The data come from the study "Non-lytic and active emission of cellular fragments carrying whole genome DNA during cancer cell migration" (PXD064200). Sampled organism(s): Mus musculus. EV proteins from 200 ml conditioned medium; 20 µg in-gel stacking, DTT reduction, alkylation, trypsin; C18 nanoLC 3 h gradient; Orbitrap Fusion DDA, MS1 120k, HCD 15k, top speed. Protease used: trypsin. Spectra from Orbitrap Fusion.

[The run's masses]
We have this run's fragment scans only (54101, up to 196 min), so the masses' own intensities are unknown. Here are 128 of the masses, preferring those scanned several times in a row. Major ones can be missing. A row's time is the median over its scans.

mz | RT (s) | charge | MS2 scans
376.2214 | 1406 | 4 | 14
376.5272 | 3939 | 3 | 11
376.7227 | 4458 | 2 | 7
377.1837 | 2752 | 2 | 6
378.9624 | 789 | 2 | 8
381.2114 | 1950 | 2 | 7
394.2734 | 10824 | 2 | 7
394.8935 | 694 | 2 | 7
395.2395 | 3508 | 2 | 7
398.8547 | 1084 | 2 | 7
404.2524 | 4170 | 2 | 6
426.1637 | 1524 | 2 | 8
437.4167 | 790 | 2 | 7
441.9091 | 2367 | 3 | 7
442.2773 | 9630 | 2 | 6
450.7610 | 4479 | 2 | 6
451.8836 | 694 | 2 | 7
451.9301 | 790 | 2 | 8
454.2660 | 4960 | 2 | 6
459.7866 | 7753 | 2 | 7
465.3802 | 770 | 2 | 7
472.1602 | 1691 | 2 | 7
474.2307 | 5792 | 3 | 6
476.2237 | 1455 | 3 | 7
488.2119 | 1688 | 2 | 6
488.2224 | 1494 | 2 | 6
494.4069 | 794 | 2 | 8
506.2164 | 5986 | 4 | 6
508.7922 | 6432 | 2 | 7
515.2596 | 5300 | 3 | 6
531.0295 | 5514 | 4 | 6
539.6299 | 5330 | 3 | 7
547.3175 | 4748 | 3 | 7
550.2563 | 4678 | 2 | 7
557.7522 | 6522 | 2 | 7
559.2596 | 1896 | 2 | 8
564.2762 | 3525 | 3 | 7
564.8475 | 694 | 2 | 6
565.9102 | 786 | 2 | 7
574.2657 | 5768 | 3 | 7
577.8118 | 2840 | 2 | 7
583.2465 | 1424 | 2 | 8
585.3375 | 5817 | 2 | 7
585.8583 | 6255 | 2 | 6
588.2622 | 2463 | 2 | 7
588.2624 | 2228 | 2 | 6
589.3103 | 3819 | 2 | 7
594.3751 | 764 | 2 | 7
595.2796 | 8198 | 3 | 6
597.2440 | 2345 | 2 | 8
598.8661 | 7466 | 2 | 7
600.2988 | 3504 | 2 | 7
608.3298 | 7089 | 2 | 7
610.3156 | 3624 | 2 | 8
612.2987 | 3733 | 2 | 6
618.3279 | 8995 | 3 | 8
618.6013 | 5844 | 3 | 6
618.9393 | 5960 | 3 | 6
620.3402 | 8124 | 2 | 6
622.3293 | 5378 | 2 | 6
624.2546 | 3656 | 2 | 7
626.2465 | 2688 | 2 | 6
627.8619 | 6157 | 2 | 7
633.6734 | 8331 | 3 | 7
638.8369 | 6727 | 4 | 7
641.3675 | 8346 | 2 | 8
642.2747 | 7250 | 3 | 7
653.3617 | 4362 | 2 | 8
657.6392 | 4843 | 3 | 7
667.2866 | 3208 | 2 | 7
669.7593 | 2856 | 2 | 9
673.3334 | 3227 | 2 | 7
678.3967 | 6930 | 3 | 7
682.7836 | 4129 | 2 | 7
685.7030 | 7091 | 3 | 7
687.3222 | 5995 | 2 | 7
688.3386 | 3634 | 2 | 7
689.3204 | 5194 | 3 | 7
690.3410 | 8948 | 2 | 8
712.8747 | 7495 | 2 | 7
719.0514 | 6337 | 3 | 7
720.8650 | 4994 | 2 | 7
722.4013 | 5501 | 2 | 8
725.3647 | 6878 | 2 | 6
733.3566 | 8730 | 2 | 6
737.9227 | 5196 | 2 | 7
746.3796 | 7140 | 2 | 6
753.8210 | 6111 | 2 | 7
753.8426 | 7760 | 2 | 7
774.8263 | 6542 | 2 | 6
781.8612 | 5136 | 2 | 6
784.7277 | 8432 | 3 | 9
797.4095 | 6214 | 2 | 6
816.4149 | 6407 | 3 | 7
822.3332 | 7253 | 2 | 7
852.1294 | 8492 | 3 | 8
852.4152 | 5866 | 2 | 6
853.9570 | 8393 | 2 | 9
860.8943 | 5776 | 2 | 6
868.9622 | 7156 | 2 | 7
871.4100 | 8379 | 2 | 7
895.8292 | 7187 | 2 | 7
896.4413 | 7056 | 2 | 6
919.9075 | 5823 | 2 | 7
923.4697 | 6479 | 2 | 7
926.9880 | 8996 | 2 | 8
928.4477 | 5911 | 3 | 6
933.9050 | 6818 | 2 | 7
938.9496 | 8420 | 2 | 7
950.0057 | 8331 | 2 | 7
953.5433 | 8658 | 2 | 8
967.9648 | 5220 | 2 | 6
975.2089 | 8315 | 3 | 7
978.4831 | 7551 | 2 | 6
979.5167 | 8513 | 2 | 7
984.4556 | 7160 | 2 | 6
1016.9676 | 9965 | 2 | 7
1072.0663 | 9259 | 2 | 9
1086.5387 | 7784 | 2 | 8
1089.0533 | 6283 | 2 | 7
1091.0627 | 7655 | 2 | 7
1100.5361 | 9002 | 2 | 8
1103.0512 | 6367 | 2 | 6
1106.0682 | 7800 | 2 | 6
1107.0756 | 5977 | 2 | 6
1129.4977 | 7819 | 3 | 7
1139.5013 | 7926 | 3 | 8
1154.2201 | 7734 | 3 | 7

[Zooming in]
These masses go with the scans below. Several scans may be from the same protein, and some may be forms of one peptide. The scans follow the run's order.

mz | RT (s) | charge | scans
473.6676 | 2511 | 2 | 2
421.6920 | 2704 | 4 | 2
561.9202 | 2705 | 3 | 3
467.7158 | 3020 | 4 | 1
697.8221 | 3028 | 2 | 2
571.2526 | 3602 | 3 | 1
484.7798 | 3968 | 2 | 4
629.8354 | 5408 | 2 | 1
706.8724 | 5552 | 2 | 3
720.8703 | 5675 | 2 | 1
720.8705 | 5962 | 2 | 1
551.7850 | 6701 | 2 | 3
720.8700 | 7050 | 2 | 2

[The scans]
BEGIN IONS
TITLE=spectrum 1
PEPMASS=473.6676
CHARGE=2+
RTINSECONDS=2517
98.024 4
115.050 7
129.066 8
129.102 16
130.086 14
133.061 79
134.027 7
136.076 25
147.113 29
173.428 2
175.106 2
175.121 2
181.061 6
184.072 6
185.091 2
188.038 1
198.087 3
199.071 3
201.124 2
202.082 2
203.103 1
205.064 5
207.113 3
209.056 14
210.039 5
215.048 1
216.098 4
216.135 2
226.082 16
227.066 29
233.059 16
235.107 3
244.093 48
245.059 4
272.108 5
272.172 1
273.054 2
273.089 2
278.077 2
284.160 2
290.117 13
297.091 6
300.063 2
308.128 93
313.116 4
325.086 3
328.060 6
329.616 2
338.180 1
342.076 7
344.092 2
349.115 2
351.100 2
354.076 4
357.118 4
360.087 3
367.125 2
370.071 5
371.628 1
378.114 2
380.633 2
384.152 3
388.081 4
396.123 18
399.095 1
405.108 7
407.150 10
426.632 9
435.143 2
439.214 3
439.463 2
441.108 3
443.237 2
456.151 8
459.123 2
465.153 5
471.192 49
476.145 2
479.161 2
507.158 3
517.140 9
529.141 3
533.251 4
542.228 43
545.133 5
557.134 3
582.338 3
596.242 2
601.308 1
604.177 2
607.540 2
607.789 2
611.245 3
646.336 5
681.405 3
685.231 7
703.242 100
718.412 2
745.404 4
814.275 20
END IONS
Candidate: DQC(+58.01)AYC(+58.01)K
Confidence: highly likely
Also possible: none
From: Gag-Pol polyprotein (A0A7S8ZXC7)
Ions assigned: 129.102 = y1-H2O, 130.086 = y1-NH3, 136.076 = Imm-Y, 147.113 = y1, 205.064 = int. C(+58.01)A-CO, 207.113 = int. AY-CO, 216.098 = a2, 226.082 = b2-H2O, 227.066 = b2-NH3, 233.059 = int. C(+58.01)A, 235.107 = int. AY, 244.093 = b2, 290.117 = y2-H2O, 297.091 = int. YC(+58.01)-CO, 308.128 = y2, 325.086 = int. YC(+58.01), 388.081 = b3-NH3, 396.123 = int. C(+58.01)AY, 405.108 = b3, 459.123 = b4-NH3, 465.153 = p-NH3++, 471.192 = y3, 476.145 = b4, 542.228 = y4, 557.134 = int. C(+58.01)AYC(+58.01), 703.242 = y5, 814.275 = y6-NH3

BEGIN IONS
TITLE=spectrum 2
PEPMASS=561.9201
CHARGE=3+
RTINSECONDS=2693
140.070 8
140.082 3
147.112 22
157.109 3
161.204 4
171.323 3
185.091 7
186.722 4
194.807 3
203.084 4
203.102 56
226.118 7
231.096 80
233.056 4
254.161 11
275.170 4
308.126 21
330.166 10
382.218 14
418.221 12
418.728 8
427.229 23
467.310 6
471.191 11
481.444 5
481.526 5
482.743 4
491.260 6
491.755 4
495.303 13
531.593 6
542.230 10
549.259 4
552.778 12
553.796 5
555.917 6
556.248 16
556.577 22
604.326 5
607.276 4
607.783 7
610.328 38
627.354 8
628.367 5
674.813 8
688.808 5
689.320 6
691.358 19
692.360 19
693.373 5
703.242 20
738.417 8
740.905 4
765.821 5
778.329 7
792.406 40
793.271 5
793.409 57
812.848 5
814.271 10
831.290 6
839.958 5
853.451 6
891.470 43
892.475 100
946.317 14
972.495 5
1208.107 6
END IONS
Compared with scan 1, this peptide measures about 737.42 Da heavier. The peaks in common include that scan's y1, y2, y3, y4 and y5.
Candidate: RPQLDKDQC(+58.01)AYC(+58.01)K
Confidence: almost certain
Also possible: none
From: Gag-Pol polyprotein (A0A7S8ZXC7)
Ions assigned: 147.112 = y1, 254.161 = b2, 308.126 = y2, 382.218 = b3, 418.221 = b7-H2O++, 427.229 = b7++, 467.310 = a4, 471.191 = y3, 482.743 = b8-NH3++, 491.260 = b8++, 495.303 = b4, 542.230 = y4, 555.917 = p-H2O+++, 556.248 = p-NH3+++, 556.577 = p-NH3+++ isotope, 607.276 = b10++, 610.328 = b5, 688.808 = b11++, 703.242 = y5, 738.417 = b6, 814.271 = y6-NH3, 831.290 = y6, 853.451 = b7, 946.317 = y7
Further peaks fit a co-eluting peptide: TEVTSDTLQK, charge 2, m/z 561.29; its peaks: 231.096 = b2, 275.170 = y2, 330.166 = b3, 604.326 = y5, 691.358 = y6, 792.406 = y7, 891.470 = y8

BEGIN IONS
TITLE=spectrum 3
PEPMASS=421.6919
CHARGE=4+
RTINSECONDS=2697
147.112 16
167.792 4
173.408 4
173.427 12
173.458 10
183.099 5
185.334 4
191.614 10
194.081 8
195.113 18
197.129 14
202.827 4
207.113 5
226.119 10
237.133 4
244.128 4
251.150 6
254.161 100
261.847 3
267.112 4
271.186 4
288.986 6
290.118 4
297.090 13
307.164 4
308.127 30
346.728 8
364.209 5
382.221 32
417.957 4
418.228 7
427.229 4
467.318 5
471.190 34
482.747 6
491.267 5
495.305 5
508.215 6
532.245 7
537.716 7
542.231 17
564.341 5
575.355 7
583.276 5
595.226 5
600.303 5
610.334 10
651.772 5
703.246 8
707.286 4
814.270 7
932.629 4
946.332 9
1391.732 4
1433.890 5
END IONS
Same neutral mass as scan 2, at another charge and at about the same time. Recurring here: scan 2's b7++, b8++, y1, y2, y3, y4, y5 and y7.
Candidate: RPQLDKDQC(+58.01)AYC(+58.01)K
Confidence: almost certain
Also possible: none
From: Gag-Pol polyprotein (A0A7S8ZXC7)
Ions assigned: 147.112 = y1, 183.099 = b3-NH3++, 191.614 = b3++, 226.119 = int. PQ, 237.133 = b2-NH3, 244.128 = int. DK, 254.161 = b2, 290.118 = y2-H2O, 308.127 = y2, 364.209 = b3-H2O, 382.221 = b3, 418.228 = b7-H2O++, 427.229 = b7++, 471.190 = y3, 482.747 = b8-NH3++, 491.267 = b8++, 495.305 = b4, 537.716 = y8++, 542.231 = y4, 595.226 = y9++, 610.334 = b5, 651.772 = y10++, 703.246 = y5, 707.286 = y11-NH3++, 814.270 = y6-NH3, 946.332 = y7

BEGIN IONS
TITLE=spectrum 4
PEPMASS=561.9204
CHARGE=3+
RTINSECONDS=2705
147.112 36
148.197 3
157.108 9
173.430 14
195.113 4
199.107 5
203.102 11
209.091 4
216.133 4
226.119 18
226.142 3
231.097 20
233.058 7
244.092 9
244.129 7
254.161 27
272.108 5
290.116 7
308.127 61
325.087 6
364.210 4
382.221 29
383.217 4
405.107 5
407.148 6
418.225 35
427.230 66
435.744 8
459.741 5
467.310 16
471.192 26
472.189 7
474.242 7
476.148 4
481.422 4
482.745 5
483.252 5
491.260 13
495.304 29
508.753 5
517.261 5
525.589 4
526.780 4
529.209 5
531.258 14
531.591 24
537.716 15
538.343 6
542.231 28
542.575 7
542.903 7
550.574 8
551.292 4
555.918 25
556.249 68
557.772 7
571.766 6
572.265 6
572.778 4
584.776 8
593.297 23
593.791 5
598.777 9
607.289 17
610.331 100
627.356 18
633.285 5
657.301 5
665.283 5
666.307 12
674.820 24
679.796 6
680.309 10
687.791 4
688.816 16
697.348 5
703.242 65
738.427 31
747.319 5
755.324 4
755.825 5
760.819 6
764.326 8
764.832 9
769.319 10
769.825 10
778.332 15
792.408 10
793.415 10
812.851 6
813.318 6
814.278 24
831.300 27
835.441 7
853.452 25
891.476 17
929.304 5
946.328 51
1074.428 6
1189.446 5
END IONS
Same neutral mass as scan 3, at another charge and at about the same time. The peaks in common include scan 3's b8++, y1, y2, y3, y4, y5, y7 and y8++.
Candidate: RPQLDKDQC(+58.01)AYC(+58.01)K
Confidence: almost certain
Also possible: none
From: Gag-Pol polyprotein (A0A7S8ZXC7)
Ions assigned: 147.112 = y1, 216.133 = int. DK-CO, 226.119 = int. PQ, 233.058 = int. C(+58.01)A, 244.092 = int. DQ, 244.129 = int. DK, 254.161 = b2, 290.116 = y2-H2O, 308.127 = y2, 325.087 = int. YC(+58.01), 364.210 = b3-H2O, 382.221 = b3, 405.107 = int. DQC(+58.01), 418.225 = b7-H2O++, 427.230 = b7++, 467.310 = a4, 471.192 = y3, 476.148 = int. DQC(+58.01)A, 482.745 = b8-NH3++, 491.260 = b8++, 495.304 = b4, 537.716 = y8++, 542.231 = y4, 555.918 = p-H2O+++, 556.249 = p-NH3+++, 571.766 = b9++, 572.265 = b9++ isotope, 598.777 = b10-NH3++, 607.289 = b10++, 610.331 = b5, 680.309 = b11-NH3++, 688.816 = b11++, 697.348 = int. PQLDKD, 703.242 = y5, 738.427 = b6, 755.324 = y12-H2O++, 755.825 = y12-H2O++ isotope, 760.819 = b12-NH3++, 764.326 = y12++, 764.832 = y12++ isotope, 769.319 = b12++, 769.825 = b12++ isotope, 814.278 = y6-NH3, 831.300 = y6, 835.441 = b7-H2O, 853.452 = b7, 929.304 = y7-NH3, 946.328 = y7, 1074.428 = y8, 1189.446 = y9

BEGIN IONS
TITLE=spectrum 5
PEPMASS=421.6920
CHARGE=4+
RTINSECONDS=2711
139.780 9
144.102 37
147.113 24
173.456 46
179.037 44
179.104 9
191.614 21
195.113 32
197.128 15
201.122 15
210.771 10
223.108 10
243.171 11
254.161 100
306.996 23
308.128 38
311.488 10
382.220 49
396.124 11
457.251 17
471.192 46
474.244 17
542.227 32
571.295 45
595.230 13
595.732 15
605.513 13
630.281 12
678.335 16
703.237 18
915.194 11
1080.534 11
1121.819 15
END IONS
Same precursor as scan 3 and at about the same time. The peaks in common include that scan's b3, b3++, y1, y2, y3, y4, y5 and y9++.
Candidate: RPQLDKDQC(+58.01)AYC(+58.01)K
Confidence: almost certain
Also possible: none
From: Gag-Pol polyprotein (A0A7S8ZXC7)
Ions assigned: 147.113 = y1, 191.614 = b3++, 254.161 = b2, 308.128 = y2, 382.220 = b3, 396.124 = int. C(+58.01)AY, 471.192 = y3, 542.227 = y4, 595.230 = y9++, 595.732 = y9++ isotope, 703.237 = y5

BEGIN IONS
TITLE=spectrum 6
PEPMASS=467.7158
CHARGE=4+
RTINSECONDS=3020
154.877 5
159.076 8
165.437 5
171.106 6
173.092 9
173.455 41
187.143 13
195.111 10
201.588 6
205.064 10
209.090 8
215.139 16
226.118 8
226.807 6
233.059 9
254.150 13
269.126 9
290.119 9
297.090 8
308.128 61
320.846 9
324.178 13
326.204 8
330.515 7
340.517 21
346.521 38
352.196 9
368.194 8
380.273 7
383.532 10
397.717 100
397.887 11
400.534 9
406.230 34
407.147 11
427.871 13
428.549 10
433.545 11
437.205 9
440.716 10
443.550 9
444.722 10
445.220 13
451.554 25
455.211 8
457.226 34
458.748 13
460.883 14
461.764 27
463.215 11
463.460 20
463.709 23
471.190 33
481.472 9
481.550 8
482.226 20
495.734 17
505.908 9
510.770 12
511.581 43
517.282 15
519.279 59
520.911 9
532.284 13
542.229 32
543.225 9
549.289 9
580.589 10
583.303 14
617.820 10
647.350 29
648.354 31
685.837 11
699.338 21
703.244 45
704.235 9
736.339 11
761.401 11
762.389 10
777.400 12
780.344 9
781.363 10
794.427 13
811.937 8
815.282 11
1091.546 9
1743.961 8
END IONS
Relative to scan 4, this peptide measures about 184.09 Da heavier. The peaks in common include that scan's y2, y3, y4 and y5. Moved by the same mass, divided by the ion's charge: that scan's b5 to 794.427 (b6 here), b7++ to 519.279 (b8++ here), b8++ to 583.303 (b9++ here), b10++ to 699.338 (b11++ here).
Candidate: (+27.99)-RRPQLDKDQC(+58.01)AYC(+58.01)K
Confidence: more likely than not
Also possible: none
From: Gag-Pol polyprotein (A0A7S8ZXC7), if the peptide is right
Ions assigned: 171.106 = b2++, 290.119 = y2-H2O, 308.128 = y2, 324.178 = b2-NH3, 346.521 = b8+++, 397.717 = b6++, 461.764 = b7++, 463.215 = p-H2O++++, 463.460 = p-NH3++++, 463.709 = p-NH3++++ isotope, 471.190 = y3, 510.770 = b8-NH3++, 519.279 = b8++, 520.911 = b12+++, 542.229 = y4, 549.289 = b4-NH3, 583.303 = b9++, 699.338 = b11++, 703.244 = y5, 777.400 = b6-NH3, 794.427 = b6

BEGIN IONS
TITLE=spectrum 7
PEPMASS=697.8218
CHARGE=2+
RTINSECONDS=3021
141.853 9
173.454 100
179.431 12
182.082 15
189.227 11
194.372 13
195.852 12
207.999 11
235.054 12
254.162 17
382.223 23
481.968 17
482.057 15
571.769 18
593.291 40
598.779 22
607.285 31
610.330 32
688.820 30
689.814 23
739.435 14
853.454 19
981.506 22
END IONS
Compared with scan 2, the neutral mass is about 289.11 Da lighter. The peaks in common include scan 2's b2, b3, b5, b7 and b10++. Moved by the same mass: that scan's y3 to 182.082 (y1 here).
Candidate: RPQLDKDQC(+58.01)AY
Confidence: almost certain
Also possible: none
From: Gag-Pol polyprotein (A0A7S8ZXC7)
Ions assigned: 182.082 = y1, 254.162 = b2, 382.223 = b3, 571.769 = b9++, 598.779 = b10-NH3++, 607.285 = b10++, 610.330 = b5, 688.820 = p-H2O++, 853.454 = b7, 981.506 = b8

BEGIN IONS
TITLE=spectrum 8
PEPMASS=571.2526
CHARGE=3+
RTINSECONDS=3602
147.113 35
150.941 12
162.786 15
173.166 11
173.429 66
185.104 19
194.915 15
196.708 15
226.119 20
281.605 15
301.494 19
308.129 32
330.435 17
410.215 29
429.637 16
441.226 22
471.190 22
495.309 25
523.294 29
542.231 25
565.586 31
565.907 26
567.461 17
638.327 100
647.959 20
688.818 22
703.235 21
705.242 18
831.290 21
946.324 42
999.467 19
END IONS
Relative to scan 4, the neutral mass is about 28.00 Da heavier. Shared peaks include scan 4's y1, y2, y3, y4, y5, y6 and y7. Moved by the same mass, divided by the ion's charge: scan 4's b3 to 410.215, b4 to 523.294, b5 to 638.327, b7++ to 441.226.
Candidate: (+27.99)-RPQLDKDQC(+58.01)AYC(+58.01)K
Confidence: highly likely
Also possible: none
From: Gag-Pol polyprotein (A0A7S8ZXC7)
Ions assigned: 147.113 = y1, 185.104 = b1, 226.119 = int. PQ, 308.129 = y2, 410.215 = b3, 441.226 = b7++, 471.190 = y3, 523.294 = b4, 542.231 = y4, 565.586 = p-NH3+++, 638.327 = b5, 703.235 = y5, 831.290 = y6, 946.324 = y7

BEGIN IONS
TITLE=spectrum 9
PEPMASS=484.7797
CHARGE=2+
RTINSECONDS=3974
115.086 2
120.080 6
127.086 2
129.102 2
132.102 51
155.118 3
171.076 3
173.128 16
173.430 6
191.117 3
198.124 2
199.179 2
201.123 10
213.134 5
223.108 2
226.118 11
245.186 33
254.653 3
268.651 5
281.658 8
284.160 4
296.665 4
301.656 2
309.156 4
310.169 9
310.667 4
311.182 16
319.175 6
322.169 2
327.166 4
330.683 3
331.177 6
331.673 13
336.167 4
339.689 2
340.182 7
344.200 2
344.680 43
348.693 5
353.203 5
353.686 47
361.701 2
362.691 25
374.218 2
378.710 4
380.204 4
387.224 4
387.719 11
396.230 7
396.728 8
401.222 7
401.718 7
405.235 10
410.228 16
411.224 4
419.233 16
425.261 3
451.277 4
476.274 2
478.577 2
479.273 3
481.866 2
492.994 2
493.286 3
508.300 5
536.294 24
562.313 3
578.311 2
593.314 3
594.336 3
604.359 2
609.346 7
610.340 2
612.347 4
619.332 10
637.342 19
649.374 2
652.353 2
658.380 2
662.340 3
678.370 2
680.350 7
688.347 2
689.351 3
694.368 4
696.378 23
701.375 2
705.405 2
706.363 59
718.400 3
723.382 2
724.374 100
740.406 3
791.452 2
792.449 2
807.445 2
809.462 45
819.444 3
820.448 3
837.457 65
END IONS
Candidate: GPRPQTSLL
Confidence: highly likely
Also possible: none
From: Gag-Pol polyprotein (A0A7S8ZXC7)
Ions assigned: 127.086 = a2, 132.102 = y1, 173.128 = int. SL-CO, 198.124 = int. PQ-CO, 201.123 = int. SL, 226.118 = int. PQ, 245.186 = y2, 268.651 = b5++, 309.156 = int. PQT-H2O, 310.169 = b6-H2O++, 311.182 = b3, 319.175 = b6++, 327.166 = int. PQT, 353.686 = b7-H2O++, 362.691 = b7++, 410.228 = b8-H2O++, 419.233 = b8++, 479.273 = int. PRPQ, 508.300 = a5, 536.294 = b5, 609.346 = a6, 619.332 = b6-H2O, 637.342 = b6, 658.380 = y6, 696.378 = a7, 706.363 = b7-H2O, 724.374 = b7, 809.462 = a8, 819.444 = b8-H2O, 837.457 = b8

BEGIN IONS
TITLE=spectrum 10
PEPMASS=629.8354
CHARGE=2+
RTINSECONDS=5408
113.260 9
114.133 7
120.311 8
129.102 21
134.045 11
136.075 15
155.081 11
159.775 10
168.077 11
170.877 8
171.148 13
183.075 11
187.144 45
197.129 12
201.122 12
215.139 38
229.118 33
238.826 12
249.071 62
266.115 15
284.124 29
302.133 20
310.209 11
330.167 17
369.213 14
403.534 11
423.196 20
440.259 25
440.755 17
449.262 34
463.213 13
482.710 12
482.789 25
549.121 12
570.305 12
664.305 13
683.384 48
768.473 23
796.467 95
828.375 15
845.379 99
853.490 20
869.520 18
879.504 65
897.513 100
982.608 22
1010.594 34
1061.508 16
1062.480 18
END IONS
Candidate: RPQTSLLTLDD
Confidence: almost certain
Also possible: none
From: Gag-Pol polyprotein (A0A7S8ZXC7)
Ions assigned: 134.045 = y1, 187.144 = int. LT-CO, 197.129 = int. LT-H2O, 201.122 = int. SL, 215.139 = int. LT, 229.118 = int. LD, 249.071 = y2, 330.167 = int. TLD, 440.259 = b8-H2O++, 449.262 = b8++, 570.305 = b5, 683.384 = b6, 768.473 = a7, 796.467 = b7, 869.520 = a8, 879.504 = b8-H2O, 897.513 = b8, 982.608 = a9, 1010.594 = b9

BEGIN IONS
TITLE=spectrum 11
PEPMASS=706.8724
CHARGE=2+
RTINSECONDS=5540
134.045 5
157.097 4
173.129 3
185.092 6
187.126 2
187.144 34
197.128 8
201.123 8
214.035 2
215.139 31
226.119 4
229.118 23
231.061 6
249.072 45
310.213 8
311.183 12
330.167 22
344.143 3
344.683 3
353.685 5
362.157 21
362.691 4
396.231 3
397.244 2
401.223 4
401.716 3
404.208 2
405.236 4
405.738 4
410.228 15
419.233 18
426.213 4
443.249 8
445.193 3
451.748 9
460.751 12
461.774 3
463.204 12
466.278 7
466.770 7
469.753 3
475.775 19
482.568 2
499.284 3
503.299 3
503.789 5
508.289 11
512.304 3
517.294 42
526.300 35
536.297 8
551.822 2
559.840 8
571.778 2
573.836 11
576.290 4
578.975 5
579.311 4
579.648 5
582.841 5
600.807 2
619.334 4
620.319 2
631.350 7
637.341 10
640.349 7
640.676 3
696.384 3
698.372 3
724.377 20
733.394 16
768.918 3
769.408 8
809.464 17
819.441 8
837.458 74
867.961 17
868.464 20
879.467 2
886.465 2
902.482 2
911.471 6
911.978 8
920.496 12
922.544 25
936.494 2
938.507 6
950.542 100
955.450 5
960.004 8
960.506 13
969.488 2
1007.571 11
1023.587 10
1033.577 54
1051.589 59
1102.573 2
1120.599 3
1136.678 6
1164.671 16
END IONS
Relative to scan 10, this peptide measures about 154.07 Da heavier. Recurring here: scan 10's y1 and y2. Shifted by that mass, divided by the ion's charge: scan 10's b5 to 724.377 (b7 here), b6 to 837.458 (b8 here), b7 to 950.542 (b9 here), b8 to 1051.589 (b10 here), b8++ to 526.300 (b10++ here).
Candidate: GPRPQTSLLTLDD
Confidence: almost certain
Also possible: none
From: Gag-Pol polyprotein (A0A7S8ZXC7)
Ions assigned: 134.045 = y1, 173.129 = int. SL-CO, 187.144 = int. LT-CO, 197.128 = int. LT-H2O, 201.123 = int. SL, 215.139 = int. LT, 226.119 = int. PQ, 229.118 = int. LD, 231.061 = y2-H2O, 249.072 = y2, 311.183 = b3, 330.167 = int. TLD, 344.143 = y3-H2O, 353.685 = b7-H2O++, 362.157 = y3, 362.691 = b7++, 410.228 = b8-H2O++, 419.233 = b8++, 443.249 = int. LTLD, 445.193 = y4-H2O, 463.204 = y4, 466.770 = b9-H2O++, 475.775 = b9++, 517.294 = b10-H2O++, 526.300 = b10++, 536.297 = b5, 573.836 = b11-H2O++, 576.290 = y5, 582.841 = b11++, 619.334 = b6-H2O, 620.319 = b6-NH3, 631.350 = b12-H2O++, 637.341 = b6, 640.349 = b12++, 696.384 = a7, 724.377 = b7, 809.464 = a8, 819.441 = b8-H2O, 837.458 = b8, 922.544 = a9, 950.542 = b9, 1033.577 = b10-H2O, 1051.589 = b10, 1102.573 = y10, 1136.678 = a11, 1164.671 = b11

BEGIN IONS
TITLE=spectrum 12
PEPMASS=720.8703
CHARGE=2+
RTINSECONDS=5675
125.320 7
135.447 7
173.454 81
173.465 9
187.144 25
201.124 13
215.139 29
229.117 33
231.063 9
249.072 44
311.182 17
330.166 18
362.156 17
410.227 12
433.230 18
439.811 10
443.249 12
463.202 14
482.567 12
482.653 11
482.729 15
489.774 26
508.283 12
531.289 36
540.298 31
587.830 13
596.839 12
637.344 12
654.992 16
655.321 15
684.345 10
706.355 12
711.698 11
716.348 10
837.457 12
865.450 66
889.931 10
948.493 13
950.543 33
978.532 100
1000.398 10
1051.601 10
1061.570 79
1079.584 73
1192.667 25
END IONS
Relative to scan 11, this peptide measures about 28.00 Da heavier. Recurring here: scan 11's b3, b6, y2, y3 and y4. Moved by the same mass, divided by the ion's charge: that scan's b8 to 865.450, b8++ to 433.230, b9 to 978.532, b9++ to 489.774, b10 to 1079.584.
Candidate: GPRPQTS(+27.99)LLTLDD
Confidence: more likely than not
Also possible: none
From: Gag-Pol polyprotein (A0A7S8ZXC7), if the peptide is right
Ions assigned: 187.144 = int. LT-CO, 201.124 = int. S(+27.99)L-CO, 215.139 = int. LT, 229.117 = int. S(+27.99)L, 231.063 = y2-H2O, 249.072 = y2, 311.182 = b3, 330.166 = int. TS(+27.99)L, 362.156 = y3, 433.230 = b8++, 443.249 = int. TS(+27.99)LL, 463.202 = y4, 489.774 = b9++, 531.289 = b10-H2O++, 540.298 = b10++, 587.830 = b11-H2O++, 596.839 = b11++, 637.344 = b6, 837.457 = a8, 865.450 = b8, 950.543 = a9, 978.532 = b9, 1061.570 = b10-H2O, 1079.584 = b10, 1192.667 = b11

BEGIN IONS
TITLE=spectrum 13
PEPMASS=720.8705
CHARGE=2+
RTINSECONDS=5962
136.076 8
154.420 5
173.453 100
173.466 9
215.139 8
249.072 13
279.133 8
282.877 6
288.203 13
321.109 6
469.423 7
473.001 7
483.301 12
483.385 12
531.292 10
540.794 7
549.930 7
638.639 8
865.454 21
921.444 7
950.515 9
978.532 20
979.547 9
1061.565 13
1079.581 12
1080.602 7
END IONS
Candidate: GPRPQTS(+27.99)LLTLDD
Confidence: less likely
Also possible: (+27.99)-GPRPQTSLLTLDD (less likely); GPRPQT(+27.99)SLLTLDD (less likely)
From: Gag-Pol polyprotein (A0A7S8ZXC7), if the peptide is right
Ions assigned, assuming the first: 249.072 = y2, 531.292 = b10-H2O++, 865.454 = b8, 978.532 = b9, 1061.565 = b10-H2O, 1079.581 = b10

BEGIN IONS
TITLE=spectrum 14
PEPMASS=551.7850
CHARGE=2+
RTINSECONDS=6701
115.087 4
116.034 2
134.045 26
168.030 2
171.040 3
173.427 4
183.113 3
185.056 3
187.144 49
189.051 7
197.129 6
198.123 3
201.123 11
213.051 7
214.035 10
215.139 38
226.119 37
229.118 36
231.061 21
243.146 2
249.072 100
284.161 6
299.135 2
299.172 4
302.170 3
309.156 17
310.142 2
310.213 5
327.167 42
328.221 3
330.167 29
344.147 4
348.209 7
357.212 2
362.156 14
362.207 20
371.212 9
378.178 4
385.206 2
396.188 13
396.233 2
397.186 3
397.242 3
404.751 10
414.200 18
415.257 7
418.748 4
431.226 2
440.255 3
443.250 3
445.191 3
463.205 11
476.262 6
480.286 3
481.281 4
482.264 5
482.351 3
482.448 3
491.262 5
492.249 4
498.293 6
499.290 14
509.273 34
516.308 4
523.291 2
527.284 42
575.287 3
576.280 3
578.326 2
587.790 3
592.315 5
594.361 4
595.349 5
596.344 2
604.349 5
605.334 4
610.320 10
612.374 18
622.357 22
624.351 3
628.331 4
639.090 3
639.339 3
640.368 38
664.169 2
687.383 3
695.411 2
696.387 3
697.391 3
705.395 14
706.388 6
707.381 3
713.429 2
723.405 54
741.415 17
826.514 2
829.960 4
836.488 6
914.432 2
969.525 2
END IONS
Relative to scan 10, this peptide measures about 156.10 Da lighter. The peaks in common include that scan's y1 and y2. Shifted by that mass: scan 10's b5 to 414.200 (b4 here), b6 to 527.284 (b5 here), b7 to 640.368 (b6 here), b8 to 741.415 (b7 here).
Candidate: PQTSLLTLDD
Confidence: almost certain
Also possible: none
From: Gag-Pol polyprotein (A0A7S8ZXC7)
Ions assigned: 116.034 = y1-H2O, 134.045 = y1, 183.113 = int. SL-H2O, 187.144 = int. LT-CO, 197.129 = int. LT-H2O, 198.123 = a2, 201.123 = int. SL, 215.139 = int. LT, 226.119 = b2, 229.118 = int. LD, 231.061 = y2-H2O, 249.072 = y2, 284.161 = int. TSL-H2O, 299.172 = a3, 302.170 = int. TSL, 309.156 = b3-H2O, 310.142 = b3-NH3, 310.213 = int. LLT-H2O, 327.167 = b3, 328.221 = int. LLT, 330.167 = int. TLD, 344.147 = y3-H2O, 362.156 = y3, 396.188 = b4-H2O, 414.200 = b4, 415.257 = int. TSLL, 443.250 = int. LTLD, 445.191 = y4-H2O, 463.205 = y4, 499.290 = a5, 509.273 = b5-H2O, 527.284 = b5, 612.374 = a6, 622.357 = b6-H2O, 640.368 = b6, 723.405 = b7-H2O, 741.415 = b7, 836.488 = b8-H2O, 969.525 = b9

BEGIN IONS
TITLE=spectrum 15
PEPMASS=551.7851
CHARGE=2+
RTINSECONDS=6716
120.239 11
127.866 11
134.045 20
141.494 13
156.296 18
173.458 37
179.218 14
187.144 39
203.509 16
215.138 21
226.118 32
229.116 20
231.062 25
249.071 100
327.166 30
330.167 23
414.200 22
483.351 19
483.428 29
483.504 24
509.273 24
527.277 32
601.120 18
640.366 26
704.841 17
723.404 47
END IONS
Same precursor as scan 14 and at about the same time. The peaks in common include scan 14's b2, b3, b4, b5, b6, y1 and y2.
Candidate: PQTSLLTLDD
Confidence: almost certain
Also possible: none
From: Gag-Pol polyprotein (A0A7S8ZXC7)
Ions assigned: 134.045 = y1, 187.144 = int. LT-CO, 215.138 = int. LT, 226.118 = b2, 231.062 = y2-H2O, 249.071 = y2, 327.166 = b3, 330.167 = int. TLD, 414.200 = b4, 509.273 = b5-H2O, 527.277 = b5, 640.366 = b6, 723.404 = b7-H2O

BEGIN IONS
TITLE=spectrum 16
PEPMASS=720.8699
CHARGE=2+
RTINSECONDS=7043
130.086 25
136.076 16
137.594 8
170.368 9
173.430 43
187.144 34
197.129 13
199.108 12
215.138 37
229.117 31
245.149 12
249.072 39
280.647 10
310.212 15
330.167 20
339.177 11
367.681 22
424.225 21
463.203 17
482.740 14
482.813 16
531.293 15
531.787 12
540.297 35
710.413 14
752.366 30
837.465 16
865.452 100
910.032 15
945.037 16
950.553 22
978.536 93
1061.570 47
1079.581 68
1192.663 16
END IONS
Candidate: (+27.99)-GPRPQTSLLTLDD
Confidence: about even
Also possible: GPRPQTS(+27.99)LLTLDD (less likely)
From: Gag-Pol polyprotein (A0A7S8ZXC7), if the peptide is right
Ions assigned, assuming the first: 187.144 = int. LT-CO, 197.129 = int. LT-H2O, 215.138 = int. LT, 229.117 = int. LD, 249.072 = y2, 330.167 = int. TLD, 339.177 = b3, 367.681 = b7-H2O++, 424.225 = b8-H2O++, 463.203 = y4, 531.293 = b10-H2O++, 531.787 = b10-NH3++, 540.297 = b10++, 752.366 = b7, 865.452 = b8, 978.536 = b9, 1061.570 = b10-H2O, 1079.581 = b10, 1192.663 = b11

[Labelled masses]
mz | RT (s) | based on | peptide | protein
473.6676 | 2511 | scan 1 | DQC(+58.01)AYC(+58.01)K | Gag-Pol polyprotein (A0A7S8ZXC7)
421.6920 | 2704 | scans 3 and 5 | RPQLDKDQC(+58.01)AYC(+58.01)K | Gag-Pol polyprotein (A0A7S8ZXC7)
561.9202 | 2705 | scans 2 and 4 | RPQLDKDQC(+58.01)AYC(+58.01)K | Gag-Pol polyprotein (A0A7S8ZXC7)
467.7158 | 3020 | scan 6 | (+27.99)-RRPQLDKDQC(+58.01)AYC(+58.01)K (uncertain) | Gag-Pol polyprotein (A0A7S8ZXC7), if the peptide is right
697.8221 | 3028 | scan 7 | RPQLDKDQC(+58.01)AY | Gag-Pol polyprotein (A0A7S8ZXC7)
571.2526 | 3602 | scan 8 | (+27.99)-RPQLDKDQC(+58.01)AYC(+58.01)K | Gag-Pol polyprotein (A0A7S8ZXC7)
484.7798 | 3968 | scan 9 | GPRPQTSLL | Gag-Pol polyprotein (A0A7S8ZXC7)
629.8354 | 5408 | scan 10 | RPQTSLLTLDD | Gag-Pol polyprotein (A0A7S8ZXC7)
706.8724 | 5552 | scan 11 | GPRPQTSLLTLDD | Gag-Pol polyprotein (A0A7S8ZXC7)
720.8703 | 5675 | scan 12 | GPRPQTS(+27.99)LLTLDD (uncertain) | Gag-Pol polyprotein (A0A7S8ZXC7), if the peptide is right
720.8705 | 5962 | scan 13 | GPRPQTS(+27.99)LLTLDD (only a guess) | Gag-Pol polyprotein (A0A7S8ZXC7), if the peptide is right
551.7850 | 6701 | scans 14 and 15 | PQTSLLTLDD | Gag-Pol polyprotein (A0A7S8ZXC7)
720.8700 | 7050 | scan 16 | (+27.99)-GPRPQTSLLTLDD (only a guess) | Gag-Pol polyprotein (A0A7S8ZXC7), if the peptide is right

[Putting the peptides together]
- Scans 1, 2, 3, 4, 5, 7, 8, 9, 10, 11, 14 and 15: 7 peptides of Gag-Pol polyprotein (A0A7S8ZXC7). These scans cover residues 495-507 and 525-537 of its 1734 residues. Scans 6, 12, 13 and 16 may belong here too.